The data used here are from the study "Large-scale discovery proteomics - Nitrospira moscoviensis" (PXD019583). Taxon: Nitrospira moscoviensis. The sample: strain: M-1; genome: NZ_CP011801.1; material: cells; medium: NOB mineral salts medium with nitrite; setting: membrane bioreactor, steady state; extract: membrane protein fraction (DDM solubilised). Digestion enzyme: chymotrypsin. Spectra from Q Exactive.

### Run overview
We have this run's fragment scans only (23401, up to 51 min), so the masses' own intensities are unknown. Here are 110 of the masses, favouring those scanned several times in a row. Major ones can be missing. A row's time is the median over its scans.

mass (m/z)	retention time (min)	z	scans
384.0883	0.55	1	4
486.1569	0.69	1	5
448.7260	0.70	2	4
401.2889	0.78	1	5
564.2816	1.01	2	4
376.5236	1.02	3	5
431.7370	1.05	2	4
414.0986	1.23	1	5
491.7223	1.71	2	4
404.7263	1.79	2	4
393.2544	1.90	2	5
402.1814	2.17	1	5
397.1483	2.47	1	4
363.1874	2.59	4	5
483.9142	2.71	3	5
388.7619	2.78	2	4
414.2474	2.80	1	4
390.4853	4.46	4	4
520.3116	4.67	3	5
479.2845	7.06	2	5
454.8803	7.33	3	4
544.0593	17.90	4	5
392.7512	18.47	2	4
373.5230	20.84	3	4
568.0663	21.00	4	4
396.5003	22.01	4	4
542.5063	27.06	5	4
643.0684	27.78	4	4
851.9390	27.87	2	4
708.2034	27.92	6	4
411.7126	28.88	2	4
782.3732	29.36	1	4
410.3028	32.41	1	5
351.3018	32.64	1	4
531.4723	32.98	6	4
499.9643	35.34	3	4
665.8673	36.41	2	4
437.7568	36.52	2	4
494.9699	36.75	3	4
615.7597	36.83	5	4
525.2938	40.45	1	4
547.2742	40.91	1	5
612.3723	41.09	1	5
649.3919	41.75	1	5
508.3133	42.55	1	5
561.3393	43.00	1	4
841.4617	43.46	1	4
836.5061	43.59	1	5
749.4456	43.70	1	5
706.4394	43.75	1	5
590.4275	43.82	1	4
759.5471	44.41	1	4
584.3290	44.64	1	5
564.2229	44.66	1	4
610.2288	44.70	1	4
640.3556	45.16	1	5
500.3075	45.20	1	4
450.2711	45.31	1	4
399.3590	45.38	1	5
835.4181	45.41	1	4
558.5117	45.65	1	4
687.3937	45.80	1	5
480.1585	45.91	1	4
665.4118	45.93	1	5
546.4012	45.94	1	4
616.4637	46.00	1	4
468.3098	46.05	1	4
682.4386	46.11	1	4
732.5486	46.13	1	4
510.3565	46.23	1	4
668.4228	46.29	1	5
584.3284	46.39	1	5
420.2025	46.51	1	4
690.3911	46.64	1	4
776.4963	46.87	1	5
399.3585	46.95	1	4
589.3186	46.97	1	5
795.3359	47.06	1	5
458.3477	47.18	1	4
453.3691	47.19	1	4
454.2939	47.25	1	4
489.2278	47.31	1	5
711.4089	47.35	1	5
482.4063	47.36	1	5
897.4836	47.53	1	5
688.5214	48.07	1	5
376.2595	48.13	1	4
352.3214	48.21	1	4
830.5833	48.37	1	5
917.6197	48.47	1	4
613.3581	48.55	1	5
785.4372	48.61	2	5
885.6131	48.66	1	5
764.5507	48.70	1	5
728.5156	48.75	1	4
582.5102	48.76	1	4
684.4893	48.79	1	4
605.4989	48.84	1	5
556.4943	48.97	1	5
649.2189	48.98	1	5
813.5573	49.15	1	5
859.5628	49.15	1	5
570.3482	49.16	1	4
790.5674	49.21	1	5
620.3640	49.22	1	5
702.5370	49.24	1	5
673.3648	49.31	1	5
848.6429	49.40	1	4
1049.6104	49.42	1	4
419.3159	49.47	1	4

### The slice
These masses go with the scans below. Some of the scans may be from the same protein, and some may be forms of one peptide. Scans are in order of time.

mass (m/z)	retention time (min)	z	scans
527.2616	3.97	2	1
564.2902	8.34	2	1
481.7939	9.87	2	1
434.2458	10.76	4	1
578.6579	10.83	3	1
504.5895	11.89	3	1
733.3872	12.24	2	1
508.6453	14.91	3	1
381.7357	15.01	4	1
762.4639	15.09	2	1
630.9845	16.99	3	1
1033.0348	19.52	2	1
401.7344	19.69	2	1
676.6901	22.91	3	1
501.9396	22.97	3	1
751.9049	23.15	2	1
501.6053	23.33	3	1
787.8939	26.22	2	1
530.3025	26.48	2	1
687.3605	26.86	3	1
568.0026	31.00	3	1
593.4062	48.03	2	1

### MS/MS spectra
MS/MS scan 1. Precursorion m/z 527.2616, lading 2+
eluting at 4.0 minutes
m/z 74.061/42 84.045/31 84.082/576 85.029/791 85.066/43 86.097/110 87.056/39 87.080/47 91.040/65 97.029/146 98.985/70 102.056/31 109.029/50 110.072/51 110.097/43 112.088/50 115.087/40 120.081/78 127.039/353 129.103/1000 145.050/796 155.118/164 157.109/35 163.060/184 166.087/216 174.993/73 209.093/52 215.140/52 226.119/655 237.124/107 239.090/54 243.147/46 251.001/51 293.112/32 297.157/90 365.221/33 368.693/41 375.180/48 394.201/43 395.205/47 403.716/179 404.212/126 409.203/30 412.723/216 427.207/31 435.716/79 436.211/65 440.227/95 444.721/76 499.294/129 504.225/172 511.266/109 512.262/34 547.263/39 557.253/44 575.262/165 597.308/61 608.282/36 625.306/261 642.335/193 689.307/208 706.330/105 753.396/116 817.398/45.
Interpreted peaks:
84.05  Imm-E-18
84.08  Imm-K-17
87.06  Imm-N
102.06  Imm-E
112.09  Imm-R-17
120.08  Imm-F
166.09  y1
237.12  y2
365.22  y3
375.18  b3
409.20  b7(2+)
435.72  b8-18(2+)
436.21  b8-17(2+)
440.23  b4-64
444.72  b8(2+)
504.23  b4
511.27  b5-64
547.26  a5
557.25  b5-18
575.26  b5
625.31  b6-64
689.31  b6
817.40  b7
Putative IDs:
* RM[+15.9949]AEANKAF (0.99)

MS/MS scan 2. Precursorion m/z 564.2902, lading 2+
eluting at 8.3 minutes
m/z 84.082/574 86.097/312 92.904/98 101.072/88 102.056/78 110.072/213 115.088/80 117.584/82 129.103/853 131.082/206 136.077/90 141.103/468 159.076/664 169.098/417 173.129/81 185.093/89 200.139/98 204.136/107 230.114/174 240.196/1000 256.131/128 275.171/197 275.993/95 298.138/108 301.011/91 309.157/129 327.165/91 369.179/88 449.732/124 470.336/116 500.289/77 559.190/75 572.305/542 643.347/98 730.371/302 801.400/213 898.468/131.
Interpreted peaks:
84.08  Imm-K-17
102.06  Imm-E
129.10  y1-18
131.08  a2
159.08  b2
204.14  y2
230.11  b3
256.13  int PAS
275.17  y3
298.14  int PAE
309.16  b4-18
327.17  b4
369.18  int APAE
449.73  y10(2+)
572.31  y6
643.35  y7
730.37  y8
801.40  y9
898.47  y10
Putative IDs:
* SAAPASAPAEAGK (0.99)

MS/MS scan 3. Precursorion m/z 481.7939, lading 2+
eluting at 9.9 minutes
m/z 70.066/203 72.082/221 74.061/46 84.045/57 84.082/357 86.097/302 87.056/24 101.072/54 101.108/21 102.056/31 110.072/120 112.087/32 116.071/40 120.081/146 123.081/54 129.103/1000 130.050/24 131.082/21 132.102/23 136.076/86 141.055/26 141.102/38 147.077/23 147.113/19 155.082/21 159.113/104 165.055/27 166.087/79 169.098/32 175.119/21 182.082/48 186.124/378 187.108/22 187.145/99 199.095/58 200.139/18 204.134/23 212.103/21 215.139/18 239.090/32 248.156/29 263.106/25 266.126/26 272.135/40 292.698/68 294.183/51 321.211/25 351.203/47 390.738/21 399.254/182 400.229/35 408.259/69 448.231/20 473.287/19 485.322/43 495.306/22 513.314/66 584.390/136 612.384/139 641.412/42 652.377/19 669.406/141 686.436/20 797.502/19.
Interpreted peaks:
72.08  Imm-V
84.08  Imm-K-17
86.10  Imm-L/I
101.11  Imm-K
112.09  Imm-R-17
120.08  Imm-F
166.09  y1
248.16  b4-18(2+)
272.14  b2
294.18  y2
351.20  y3
390.74  b7-17(2+)
399.25  b7(2+)
400.23  b3
485.32  a4
495.31  b4-18
513.31  b4
584.39  a5
612.38  b5
641.41  a6
652.38  b6-17
669.41  b6
797.50  b7
Putative IDs:
* RDKLVGKF (0.99)

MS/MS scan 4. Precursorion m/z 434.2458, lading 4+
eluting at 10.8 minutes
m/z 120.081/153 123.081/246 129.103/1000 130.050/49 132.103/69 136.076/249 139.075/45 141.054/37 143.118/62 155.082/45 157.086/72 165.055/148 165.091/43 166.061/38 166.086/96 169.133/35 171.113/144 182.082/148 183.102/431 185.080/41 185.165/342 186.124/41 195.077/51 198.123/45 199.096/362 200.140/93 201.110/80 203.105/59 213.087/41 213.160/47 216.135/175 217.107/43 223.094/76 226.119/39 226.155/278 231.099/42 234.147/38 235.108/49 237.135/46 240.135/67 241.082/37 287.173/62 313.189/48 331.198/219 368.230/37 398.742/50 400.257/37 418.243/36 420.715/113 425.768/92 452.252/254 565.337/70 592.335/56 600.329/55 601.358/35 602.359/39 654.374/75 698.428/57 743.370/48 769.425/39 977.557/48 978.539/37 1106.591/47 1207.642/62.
Interpreted peaks:
169.13  a2
216.14  y2-18
234.15  y2
313.19  y3-18
331.20  y3
418.24  y9-17(2+)
601.36  y6
654.37  y13(2+)
698.43  y7
769.43  y15(2+)
Putative IDs:
* VPTEGERLGPPAAKPKS (0.90)

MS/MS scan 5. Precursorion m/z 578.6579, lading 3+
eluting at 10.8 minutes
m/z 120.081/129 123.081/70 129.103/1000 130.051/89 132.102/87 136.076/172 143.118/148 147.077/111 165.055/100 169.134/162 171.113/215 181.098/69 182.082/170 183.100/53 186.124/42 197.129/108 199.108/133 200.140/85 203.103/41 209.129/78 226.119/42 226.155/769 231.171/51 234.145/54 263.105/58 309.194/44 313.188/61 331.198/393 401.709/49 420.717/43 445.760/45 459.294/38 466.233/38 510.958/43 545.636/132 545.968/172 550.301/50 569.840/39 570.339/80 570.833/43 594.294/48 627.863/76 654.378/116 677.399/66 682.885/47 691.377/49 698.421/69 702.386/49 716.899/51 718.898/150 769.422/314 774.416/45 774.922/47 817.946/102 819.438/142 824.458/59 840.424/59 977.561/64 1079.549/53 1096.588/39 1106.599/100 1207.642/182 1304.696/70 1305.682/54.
Same neutral mass as scan 4, at another charge and at about the same time. Recurring here: that scan's y2, y3, y7, y13(2+) and y15(2+).
Interpreted peaks:
169.13  a2
197.13  b2
234.15  y2
313.19  y3-18
331.20  y3
459.29  y4
466.23  b5-18
545.64  y16(3+)
545.97  y16(3+) 13C
654.38  y13(2+)
698.42  y7
702.39  b14(2+)
718.90  y14(2+)
769.42  y15(2+)
817.95  y16(2+)
Putative IDs:
* VPTEGERLGPPAAKPKS (0.99)

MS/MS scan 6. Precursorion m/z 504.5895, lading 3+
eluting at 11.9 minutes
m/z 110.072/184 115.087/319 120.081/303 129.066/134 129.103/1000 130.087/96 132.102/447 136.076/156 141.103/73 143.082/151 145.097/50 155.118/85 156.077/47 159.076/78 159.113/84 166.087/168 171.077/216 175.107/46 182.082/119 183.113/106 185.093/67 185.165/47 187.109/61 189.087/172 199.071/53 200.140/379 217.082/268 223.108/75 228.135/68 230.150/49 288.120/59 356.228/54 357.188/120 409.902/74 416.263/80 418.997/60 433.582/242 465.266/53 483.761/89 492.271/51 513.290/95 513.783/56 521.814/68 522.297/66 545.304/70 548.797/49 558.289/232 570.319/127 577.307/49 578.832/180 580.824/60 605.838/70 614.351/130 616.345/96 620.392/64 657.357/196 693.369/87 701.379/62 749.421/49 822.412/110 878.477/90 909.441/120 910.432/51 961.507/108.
Interpreted peaks:
120.08  Imm-F
166.09  y1
189.09  a2
199.07  b2-18
217.08  b2
288.12  b3
545.30  y9-64(2+)
577.31  y9(2+)
620.39  y5
878.48  y7
961.51  y8-64
Putative IDs:
* TDAAKM[+15.9949]EEGRKLF (0.98)

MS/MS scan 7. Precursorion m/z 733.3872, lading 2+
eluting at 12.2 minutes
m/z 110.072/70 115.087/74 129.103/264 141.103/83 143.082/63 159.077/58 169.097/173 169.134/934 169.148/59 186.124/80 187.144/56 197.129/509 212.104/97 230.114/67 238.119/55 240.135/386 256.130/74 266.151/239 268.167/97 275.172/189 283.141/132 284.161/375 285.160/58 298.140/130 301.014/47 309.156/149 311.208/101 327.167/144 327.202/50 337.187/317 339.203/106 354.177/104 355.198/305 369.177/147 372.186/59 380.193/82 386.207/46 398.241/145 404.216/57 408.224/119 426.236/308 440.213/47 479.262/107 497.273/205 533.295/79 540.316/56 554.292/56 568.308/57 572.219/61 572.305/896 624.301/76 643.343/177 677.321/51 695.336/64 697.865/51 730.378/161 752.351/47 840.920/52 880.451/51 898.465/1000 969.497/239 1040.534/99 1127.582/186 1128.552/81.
Compared with scan 2, the neutral mass is about 338.19 Da heavier. The peaks in common include that scan's y3, y6, y7, y8 and y10. Moved by the same mass: that scan's b2 to 497.27 (b6 here), b3 to 568.31 (b7 here).
Interpreted peaks:
115.09  a2
129.10  y1-18
141.10  int AP-28
143.08  b2
159.08  int SA
169.10  int AP
169.13  int PV-28
186.12  y2-18
197.13  int PV
212.10  int SAA-18
230.11  int SAA
238.12  int PAS-18
240.14  b3
256.13  int PAS
266.15  int PVS-18
268.17  int APV
275.17  y3
284.16  int PVS
298.14  int PAE
311.21  a4
327.17  int SAAP
339.20  b4
355.20  int APVS
369.18  int APAE
386.21  y4-18
398.24  a5
404.22  y4
408.22  b5-18
426.24  b5
479.26  b6-18
497.27  b6
540.32  a7
554.29  y6-18
568.31  b7
572.31  y6
643.34  y7
697.87  y16(2+)
730.38  y8
880.45  y10-18
898.47  y10
969.50  y11
1040.53  y12
1127.58  y13
Putative IDs:
* AAPVSAAPASAPAEAGK (0.99)

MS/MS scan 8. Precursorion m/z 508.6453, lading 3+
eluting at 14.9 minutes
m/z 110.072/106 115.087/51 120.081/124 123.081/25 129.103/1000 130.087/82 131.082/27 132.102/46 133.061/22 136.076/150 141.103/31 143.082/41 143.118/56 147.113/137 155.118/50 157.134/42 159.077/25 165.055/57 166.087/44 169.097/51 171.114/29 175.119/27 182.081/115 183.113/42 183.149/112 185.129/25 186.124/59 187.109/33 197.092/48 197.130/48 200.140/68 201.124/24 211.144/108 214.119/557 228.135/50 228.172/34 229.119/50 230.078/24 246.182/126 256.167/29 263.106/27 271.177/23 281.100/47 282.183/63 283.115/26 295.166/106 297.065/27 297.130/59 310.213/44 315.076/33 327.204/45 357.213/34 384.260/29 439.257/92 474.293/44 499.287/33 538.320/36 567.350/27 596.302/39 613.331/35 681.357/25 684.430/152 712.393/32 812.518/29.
Interpreted peaks:
129.10  y1-18
130.09  y1-17
147.11  y1
183.11  b2-17
200.14  b2
228.17  y2-18
246.18  y2
271.18  b3
357.21  y3-18
384.26  b4
474.29  y4
499.29  b5
596.30  b6-17
613.33  b6
684.43  y6
712.39  b7
812.52  y7
Putative IDs:
* KAAIDNVKPIVEVK (0.99)

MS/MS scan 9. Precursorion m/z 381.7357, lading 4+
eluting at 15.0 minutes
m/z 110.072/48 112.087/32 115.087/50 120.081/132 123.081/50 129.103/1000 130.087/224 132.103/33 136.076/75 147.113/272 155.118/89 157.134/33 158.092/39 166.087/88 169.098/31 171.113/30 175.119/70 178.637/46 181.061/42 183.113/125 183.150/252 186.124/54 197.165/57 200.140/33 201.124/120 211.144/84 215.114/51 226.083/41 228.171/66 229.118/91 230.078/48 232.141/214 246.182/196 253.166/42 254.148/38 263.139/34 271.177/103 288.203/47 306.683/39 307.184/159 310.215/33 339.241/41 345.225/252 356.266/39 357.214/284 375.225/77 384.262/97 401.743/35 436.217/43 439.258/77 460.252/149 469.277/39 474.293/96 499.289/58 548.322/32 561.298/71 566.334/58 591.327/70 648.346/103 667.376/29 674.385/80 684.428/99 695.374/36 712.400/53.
The same neutral mass as scan 8, in a different charge state and at about the same time. The peaks in common include scan 8's b3, b4, b5, b7, y1, y2, y4 and y6.
Interpreted peaks:
129.10  y1-18
130.09  y1-17
147.11  y1
183.11  b2-17
200.14  b2
228.17  y2-18
246.18  y2
253.17  b3-18
254.15  b3-17
271.18  b3
310.22  int PIV
339.24  int KPI
356.27  a4
357.21  y3-18
375.23  y3
384.26  b4
439.26  int PIVE
469.28  b9(2+)
474.29  y4
499.29  b5
684.43  y6
695.37  b7-17
712.40  b7
Putative IDs:
* KAAIDNVKPIVEVK (0.99)

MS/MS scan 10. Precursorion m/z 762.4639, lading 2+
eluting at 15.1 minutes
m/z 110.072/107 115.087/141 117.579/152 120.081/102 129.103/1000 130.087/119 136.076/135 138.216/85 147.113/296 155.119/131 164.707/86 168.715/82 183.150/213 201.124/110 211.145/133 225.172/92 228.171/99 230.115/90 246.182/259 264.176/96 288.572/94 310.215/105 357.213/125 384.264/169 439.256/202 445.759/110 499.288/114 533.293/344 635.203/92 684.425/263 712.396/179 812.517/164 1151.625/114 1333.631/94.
The same neutral mass as scan 9, at another charge and at about the same time. Shared peaks include scan 9's b4, b5, b7, y1, y2 and y6.
Interpreted peaks:
129.10  y1-18
130.09  y1-17
147.11  y1
228.17  y2-18
246.18  y2
310.22  int PIV
357.21  y3-18
384.26  b4
439.26  int PIVE
499.29  b5
684.43  y6
712.40  b7
812.52  y7
Putative IDs:
* KAAIDNVKPIVEVK (0.90)

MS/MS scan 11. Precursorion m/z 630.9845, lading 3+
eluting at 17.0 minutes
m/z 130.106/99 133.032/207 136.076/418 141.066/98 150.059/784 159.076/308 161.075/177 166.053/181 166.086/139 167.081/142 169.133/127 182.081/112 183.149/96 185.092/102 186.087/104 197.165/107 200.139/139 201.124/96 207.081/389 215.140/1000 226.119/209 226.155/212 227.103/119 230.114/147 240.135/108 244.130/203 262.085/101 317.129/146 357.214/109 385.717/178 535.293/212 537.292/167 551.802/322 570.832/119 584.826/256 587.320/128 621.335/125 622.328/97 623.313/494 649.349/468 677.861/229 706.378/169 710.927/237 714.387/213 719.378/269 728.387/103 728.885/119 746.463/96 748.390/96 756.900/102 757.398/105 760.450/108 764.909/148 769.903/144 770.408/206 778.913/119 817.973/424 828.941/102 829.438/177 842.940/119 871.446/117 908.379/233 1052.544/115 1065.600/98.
Interpreted peaks:
150.06  y1
207.08  y2
317.13  y3-18
385.72  b6(2+)
535.29  b9(2+)
584.83  b10(2+)
649.35  b11(2+)
677.86  b12(2+)
719.38  b13-18(2+)
728.39  b13(2+)
728.89  b13(2+) 13C
769.90  b14-18(2+)
770.41  b14-18(2+) 13C
778.91  b14(2+)
842.94  b15(2+)
871.45  b16(2+)
1052.54  b9-17
Putative IDs:
* IQRTRDEGIVEGTTQGM (0.99)

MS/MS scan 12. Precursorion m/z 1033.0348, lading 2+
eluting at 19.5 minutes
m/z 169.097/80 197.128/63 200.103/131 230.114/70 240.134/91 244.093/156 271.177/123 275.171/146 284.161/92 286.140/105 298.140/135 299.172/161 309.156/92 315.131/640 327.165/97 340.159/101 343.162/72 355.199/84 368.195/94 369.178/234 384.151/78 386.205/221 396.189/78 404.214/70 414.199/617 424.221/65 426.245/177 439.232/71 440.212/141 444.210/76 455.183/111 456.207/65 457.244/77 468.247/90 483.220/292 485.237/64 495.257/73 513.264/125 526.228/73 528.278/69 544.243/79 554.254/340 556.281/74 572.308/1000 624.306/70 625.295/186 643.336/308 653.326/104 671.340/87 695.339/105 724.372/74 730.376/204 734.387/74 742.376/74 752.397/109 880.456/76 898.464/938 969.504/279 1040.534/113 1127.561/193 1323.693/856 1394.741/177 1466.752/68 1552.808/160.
Compared with scan 7, this peptide measures about 599.30 Da heavier. Recurring here: scan 7's y4, y6, y7, y8, y10, y11, y12 and y13. Moved by the same mass: scan 7's b2 to 742.38 (b9 here).
Interpreted peaks:
169.10  int AP
197.13  int PV
200.10  int AGA
230.11  int SAA
240.13  int AAP
244.09  int DAG
275.17  y3
284.16  int PVS
286.14  b3
298.14  int PAE
299.17  int AGAV
315.13  int DAGA
327.17  int SAAP
343.16  b4
355.20  int APVS
369.18  int APAE
386.21  y4-18
396.19  b5-18
404.21  y4
414.20  b5
424.22  int PASAP
457.24  y5-18
495.26  b6-18
513.26  b6
572.31  y6
643.34  y7
653.33  b8-18
671.34  b8
724.37  b9-18
730.38  y8
742.38  b9
880.46  y10-18
898.46  y10
969.50  y11
1040.53  y12
1127.56  y13
1323.69  y15
1394.74  y16
1552.81  y18
Putative IDs:
* VDAGAVSAAPVSAAPASAPAEAGK (0.99)

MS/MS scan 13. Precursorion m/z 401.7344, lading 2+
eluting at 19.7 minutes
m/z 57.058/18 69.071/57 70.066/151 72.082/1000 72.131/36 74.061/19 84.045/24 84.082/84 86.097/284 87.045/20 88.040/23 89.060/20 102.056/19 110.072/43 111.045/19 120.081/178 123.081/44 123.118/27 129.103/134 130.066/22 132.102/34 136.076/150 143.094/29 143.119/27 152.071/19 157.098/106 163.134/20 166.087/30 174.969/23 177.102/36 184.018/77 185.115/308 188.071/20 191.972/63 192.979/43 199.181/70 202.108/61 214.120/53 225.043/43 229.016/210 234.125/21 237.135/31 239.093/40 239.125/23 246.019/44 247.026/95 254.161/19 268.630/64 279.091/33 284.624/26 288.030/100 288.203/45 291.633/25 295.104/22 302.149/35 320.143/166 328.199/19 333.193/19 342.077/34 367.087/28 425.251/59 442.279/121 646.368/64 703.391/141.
Interpreted peaks:
70.07  Imm-P
72.08  Imm-V
86.10  Imm-L/I
120.08  Imm-F
129.10  a2
132.10  y1
157.10  b2
214.12  b3
254.16  int PR
302.15  int GFP
328.20  y3-17
425.25  y4-17
442.28  y4
646.37  y6
703.39  y7
Putative IDs:
* VGGFPRGL (0.90)

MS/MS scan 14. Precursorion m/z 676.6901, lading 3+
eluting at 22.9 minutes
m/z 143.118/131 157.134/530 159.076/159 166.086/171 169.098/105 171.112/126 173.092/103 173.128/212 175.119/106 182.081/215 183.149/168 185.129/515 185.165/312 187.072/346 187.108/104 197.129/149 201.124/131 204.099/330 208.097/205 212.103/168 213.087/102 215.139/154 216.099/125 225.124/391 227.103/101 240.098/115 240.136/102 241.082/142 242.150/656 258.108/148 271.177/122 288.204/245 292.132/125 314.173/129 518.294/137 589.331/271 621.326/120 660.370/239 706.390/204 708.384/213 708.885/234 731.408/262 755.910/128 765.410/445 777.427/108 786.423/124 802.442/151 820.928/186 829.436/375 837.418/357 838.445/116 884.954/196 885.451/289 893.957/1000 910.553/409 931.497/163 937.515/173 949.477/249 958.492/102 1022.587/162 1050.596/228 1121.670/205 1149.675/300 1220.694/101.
Interpreted peaks:
225.12  b2-17
242.15  b2
271.18  y2-17
288.20  y2
518.29  y4
589.33  y5
660.37  y6
708.38  y13(2+)
708.89  y13(2+) 13C
731.41  y7
765.41  y14(2+)
802.44  y8
820.93  y15-17(2+)
829.44  y15(2+)
884.95  y16-18(2+)
885.45  y16-17(2+)
893.96  y16(2+)
949.48  y17-17(2+)
Putative IDs:
* LQEQNSQLREAAAATERL (0.99)

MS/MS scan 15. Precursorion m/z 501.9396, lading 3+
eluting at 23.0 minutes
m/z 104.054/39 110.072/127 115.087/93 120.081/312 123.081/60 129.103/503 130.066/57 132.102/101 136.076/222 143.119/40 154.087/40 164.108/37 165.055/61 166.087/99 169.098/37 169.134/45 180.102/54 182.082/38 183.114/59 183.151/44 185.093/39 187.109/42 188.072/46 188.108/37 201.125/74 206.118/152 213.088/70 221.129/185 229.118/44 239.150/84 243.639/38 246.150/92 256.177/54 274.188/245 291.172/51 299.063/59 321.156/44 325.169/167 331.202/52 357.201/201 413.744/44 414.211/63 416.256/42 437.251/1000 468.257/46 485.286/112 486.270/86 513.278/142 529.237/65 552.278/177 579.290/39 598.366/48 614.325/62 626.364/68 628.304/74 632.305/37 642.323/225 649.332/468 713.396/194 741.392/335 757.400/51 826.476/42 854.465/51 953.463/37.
Interpreted peaks:
136.08  Imm-Y
182.08  y1
185.09  int PD-28
201.13  a2
213.09  int PD
229.12  b2
256.18  int VR
321.16  y2-17
325.17  y5(2+)
414.21  int QRE
437.25  y3
468.26  int PDVR
485.29  a4
513.28  b4
529.24  int DQRE
552.28  y4
614.33  a5
632.31  y5-17
642.32  b5
649.33  y5
713.40  a6
741.39  b6
Putative IDs:
* LDQREVLPDVRY via the M+1 peak (0.99)

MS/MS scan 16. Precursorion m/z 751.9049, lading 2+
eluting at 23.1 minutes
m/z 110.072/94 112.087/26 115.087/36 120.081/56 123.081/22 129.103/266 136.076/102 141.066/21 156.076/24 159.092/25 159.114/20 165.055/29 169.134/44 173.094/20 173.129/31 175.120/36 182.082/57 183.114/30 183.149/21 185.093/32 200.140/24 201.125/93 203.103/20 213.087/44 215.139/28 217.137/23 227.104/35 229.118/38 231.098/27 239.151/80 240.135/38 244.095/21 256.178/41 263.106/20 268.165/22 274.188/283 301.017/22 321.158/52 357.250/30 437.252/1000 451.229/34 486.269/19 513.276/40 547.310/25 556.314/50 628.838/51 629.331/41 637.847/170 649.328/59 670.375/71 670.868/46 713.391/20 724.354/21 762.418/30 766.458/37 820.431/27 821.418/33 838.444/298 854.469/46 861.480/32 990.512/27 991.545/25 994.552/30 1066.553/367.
Interpreted peaks:
112.09  Imm-R-17
136.08  Imm-Y
182.08  y1
185.09  int PD-28
201.13  a2
213.09  int PD
229.12  b2
244.10  int DQ
256.18  int VR
321.16  y2-17
437.25  y3
513.28  b4
628.84  y10-18(2+)
629.33  y10-17(2+)
637.85  y10(2+)
649.33  y5
724.35  b6-17
762.42  y6
854.47  b7
861.48  y7
990.51  y8
1066.55  b9
Putative IDs:
* LDQREVLPDVRY (0.99)

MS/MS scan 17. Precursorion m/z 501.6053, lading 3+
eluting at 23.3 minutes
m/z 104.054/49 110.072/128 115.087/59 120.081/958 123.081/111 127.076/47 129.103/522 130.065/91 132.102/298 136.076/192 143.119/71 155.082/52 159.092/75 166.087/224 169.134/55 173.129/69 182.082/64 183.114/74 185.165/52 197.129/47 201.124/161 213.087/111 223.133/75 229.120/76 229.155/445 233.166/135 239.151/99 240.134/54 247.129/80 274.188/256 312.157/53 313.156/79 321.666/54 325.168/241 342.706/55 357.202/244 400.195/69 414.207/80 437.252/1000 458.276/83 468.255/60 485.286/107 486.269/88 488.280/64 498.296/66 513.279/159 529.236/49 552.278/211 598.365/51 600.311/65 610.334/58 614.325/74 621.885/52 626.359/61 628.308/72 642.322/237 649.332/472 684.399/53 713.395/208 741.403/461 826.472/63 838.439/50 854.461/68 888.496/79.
Same neutral mass as scan 16, at another charge and at about the same time. The peaks in common include that scan's b2, b4, b7, y1, y3 and y5.
Interpreted peaks:
136.08  Imm-Y
182.08  y1
201.12  a2
229.12  b2
312.16  int PDV
313.16  b5-17(2+)
321.67  b5(2+)
325.17  y5(2+)
400.20  int DQR
414.21  int QRE
437.25  y3
468.26  int PDVR
485.29  a4
513.28  b4
529.24  int DQRE
552.28  y4
614.33  a5
642.32  b5
649.33  y5
713.40  a6
741.40  b6
854.46  b7
Putative IDs:
* LDQREVLPDVRY (0.99)

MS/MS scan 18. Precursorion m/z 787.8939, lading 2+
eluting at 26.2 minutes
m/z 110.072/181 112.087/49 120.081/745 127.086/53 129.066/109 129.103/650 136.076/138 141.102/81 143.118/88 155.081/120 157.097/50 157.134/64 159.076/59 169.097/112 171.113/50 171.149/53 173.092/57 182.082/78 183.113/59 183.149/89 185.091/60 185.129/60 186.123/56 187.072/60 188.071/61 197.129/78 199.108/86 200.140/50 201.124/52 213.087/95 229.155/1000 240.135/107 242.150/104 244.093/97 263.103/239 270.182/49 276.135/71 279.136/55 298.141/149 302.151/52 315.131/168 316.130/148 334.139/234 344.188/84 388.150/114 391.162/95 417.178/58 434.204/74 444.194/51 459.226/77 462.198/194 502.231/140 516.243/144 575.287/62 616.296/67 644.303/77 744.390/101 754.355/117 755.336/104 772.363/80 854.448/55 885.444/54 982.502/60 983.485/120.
Interpreted peaks:
120.08  Imm-F
129.07  b2
229.16  y2
276.14  b3
334.14  int AFD
388.15  int TGND
391.16  b4
434.20  a5
444.19  b5-18
462.20  b5
575.29  b6
616.30  y6
744.39  y7
982.50  y9-18
983.49  y9-17
Putative IDs:
* GAFDAIQQKTGNDPL (0.99)

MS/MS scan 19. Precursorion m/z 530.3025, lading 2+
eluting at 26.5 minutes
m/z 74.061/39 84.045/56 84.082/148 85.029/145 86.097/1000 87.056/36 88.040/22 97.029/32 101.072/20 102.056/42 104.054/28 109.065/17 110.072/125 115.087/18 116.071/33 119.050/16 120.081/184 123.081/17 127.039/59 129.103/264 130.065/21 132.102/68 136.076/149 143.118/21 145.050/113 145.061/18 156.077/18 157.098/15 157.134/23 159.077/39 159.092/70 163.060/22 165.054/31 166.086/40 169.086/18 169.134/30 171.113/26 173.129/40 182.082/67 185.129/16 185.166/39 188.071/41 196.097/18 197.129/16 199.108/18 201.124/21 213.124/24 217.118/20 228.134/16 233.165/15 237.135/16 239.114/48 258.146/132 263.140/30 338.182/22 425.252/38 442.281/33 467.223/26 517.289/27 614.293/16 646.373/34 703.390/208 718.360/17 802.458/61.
Compared with scan 13, the neutral mass is about 257.14 Da heavier. Shared peaks include that scan's y1, y4, y6 and y7.
Interpreted peaks:
86.10  Imm-L/I
120.08  Imm-F
129.10  int VG-28
132.10  y1
145.06  b2
157.10  int VG
171.11  y2-18
258.15  b3
425.25  y4-17
442.28  y4
646.37  y6
703.39  y7
802.46  y8
Putative IDs:
* SGLVGGFPRGL (0.99)

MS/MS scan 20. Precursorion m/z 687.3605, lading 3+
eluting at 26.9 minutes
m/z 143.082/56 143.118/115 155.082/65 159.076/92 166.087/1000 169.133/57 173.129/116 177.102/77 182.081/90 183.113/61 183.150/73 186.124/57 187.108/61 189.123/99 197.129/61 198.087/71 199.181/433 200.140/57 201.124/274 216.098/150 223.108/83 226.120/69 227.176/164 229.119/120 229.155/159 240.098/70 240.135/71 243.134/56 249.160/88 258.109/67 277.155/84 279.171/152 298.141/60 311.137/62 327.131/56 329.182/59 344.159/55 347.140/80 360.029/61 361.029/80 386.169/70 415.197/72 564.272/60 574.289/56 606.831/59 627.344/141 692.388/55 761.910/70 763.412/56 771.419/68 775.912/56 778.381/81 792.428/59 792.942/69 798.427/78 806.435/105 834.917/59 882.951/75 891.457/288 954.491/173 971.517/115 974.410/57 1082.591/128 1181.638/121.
Interpreted peaks:
166.09  y1
199.18  a2
227.18  b2
258.11  int AAD
279.17  y2
344.16  int SQQ
386.17  int QAAD
415.20  int SQQA
627.34  b5
798.43  b14(2+)
882.95  b16-17(2+)
891.46  b16(2+)
954.49  b8
1082.59  b9
Putative IDs:
* LLEDRPTEKVSQQAADLF (0.90)

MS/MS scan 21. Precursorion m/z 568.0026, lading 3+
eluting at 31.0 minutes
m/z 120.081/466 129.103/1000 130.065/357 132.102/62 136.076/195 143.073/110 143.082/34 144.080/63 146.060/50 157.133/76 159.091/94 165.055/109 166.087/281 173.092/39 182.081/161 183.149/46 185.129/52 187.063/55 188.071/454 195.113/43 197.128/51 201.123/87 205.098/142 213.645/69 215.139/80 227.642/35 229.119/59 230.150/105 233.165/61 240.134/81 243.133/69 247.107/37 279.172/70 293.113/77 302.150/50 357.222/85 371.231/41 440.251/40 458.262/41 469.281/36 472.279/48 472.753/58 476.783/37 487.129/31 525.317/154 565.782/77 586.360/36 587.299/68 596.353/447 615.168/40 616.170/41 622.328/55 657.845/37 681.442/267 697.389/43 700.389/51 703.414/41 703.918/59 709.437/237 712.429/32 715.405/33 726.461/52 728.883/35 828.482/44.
Interpreted peaks:
120.08  Imm-F
166.09  y1
227.64  b4(2+)
240.13  int PAA
279.17  y2
357.22  b3
371.23  int KEL
458.26  int KDLT
472.28  int LTKE
476.78  b9(2+)
525.32  b5
596.35  b6
681.44  a7
703.41  b13-18(2+)
703.92  b13-17(2+)
709.44  b7
712.43  b13(2+)
Putative IDs:
* RISPAAIKDLTKELF (0.99)

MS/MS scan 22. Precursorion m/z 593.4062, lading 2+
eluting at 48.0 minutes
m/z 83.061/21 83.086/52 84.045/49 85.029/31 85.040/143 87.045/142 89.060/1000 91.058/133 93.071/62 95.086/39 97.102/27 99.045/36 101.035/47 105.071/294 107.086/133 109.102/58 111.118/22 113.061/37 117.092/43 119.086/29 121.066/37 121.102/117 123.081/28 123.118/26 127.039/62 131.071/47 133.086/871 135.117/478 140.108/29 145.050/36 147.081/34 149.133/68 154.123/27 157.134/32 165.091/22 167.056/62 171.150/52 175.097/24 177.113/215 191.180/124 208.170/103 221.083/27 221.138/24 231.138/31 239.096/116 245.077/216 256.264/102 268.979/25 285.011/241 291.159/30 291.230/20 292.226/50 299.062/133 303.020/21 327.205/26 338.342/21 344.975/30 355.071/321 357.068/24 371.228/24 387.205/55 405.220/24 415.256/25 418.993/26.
Interpreted peaks: no assignments
Putative IDs: no peptide assigned

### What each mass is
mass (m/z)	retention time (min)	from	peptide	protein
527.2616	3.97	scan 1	RM[+15.9949]AEANKAF	rpsG
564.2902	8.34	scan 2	SAAPASAPAEAGK	Putative Cytochrome c (A0A0K2G980)
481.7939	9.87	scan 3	RDKLVGKF	rpsG
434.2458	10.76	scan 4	VPTEGERLGPPAAKPKS	Cell shape-determining protein MreC (A0A0K2G8W5)
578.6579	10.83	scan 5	VPTEGERLGPPAAKPKS	Cell shape-determining protein MreC (A0A0K2G8W5)
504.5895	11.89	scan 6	TDAAKM[+15.9949]EEGRKLF	Putative Cytochrome c (A0A0K2G980)
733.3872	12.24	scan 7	AAPVSAAPASAPAEAGK	Putative Cytochrome c (A0A0K2G980)
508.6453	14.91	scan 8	KAAIDNVKPIVEVK	rpsG
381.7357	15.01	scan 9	KAAIDNVKPIVEVK	rpsG
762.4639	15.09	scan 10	KAAIDNVKPIVEVK	rpsG
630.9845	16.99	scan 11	IQRTRDEGIVEGTTQGM	Cell shape-determining protein MreC (A0A0K2G8W5)
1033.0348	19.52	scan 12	VDAGAVSAAPVSAAPASAPAEAGK	Putative Cytochrome c (A0A0K2G980)
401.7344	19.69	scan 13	VGGFPRGL	Cell shape-determining protein MreC (A0A0K2G8W5)
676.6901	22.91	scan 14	LQEQNSQLREAAAATERL	Cell shape-determining protein MreC (A0A0K2G8W5)
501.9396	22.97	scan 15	LDQREVLPDVRY via the M+1 peak	rpsG
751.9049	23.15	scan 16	LDQREVLPDVRY	rpsG
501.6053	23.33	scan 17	LDQREVLPDVRY	rpsG
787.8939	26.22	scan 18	GAFDAIQQKTGNDPL	rpsG
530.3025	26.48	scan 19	SGLVGGFPRGL	Cell shape-determining protein MreC (A0A0K2G8W5)
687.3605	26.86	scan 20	LLEDRPTEKVSQQAADLF	DUF4340 domain-containing protein (A0A0K2G9H5)
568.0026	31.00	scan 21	RISPAAIKDLTKELF	DUF4340 domain-containing protein (A0A0K2G9H5)
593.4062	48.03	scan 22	unlabelled	-

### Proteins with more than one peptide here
- Scans 1, 3, 8, 9, 10, 15, 16, 17 and 18: 5 peptides of Small ribosomal subunit protein uS7 (rpsG, A0A0K2G9L3). These scans cover residues 7-26, 45-59, 63-76 and 143-151 of its 156 residues.
- Scans 2, 6, 7 and 12: 4 peptides of Putative Cytochrome c (NITMOv2_0731, A0A0K2G980). These scans cover residues 55-67 and 159-182 of its 182 residues.
- Scans 4, 5, 11, 13, 14 and 19: 5 peptides of Cell shape-determining protein MreC (NITMOv2_0869, A0A0K2G8W5). These scans cover residues 90-107, 188-204, 225-235 and 276-292 of its 292 residues.
- Scans 20 and 21: 2 peptides of DUF4340 domain-containing protein (NITMOv2_1172, A0A0K2G9H5). These scans cover residues 297-311 and 348-365 of its 457 residues.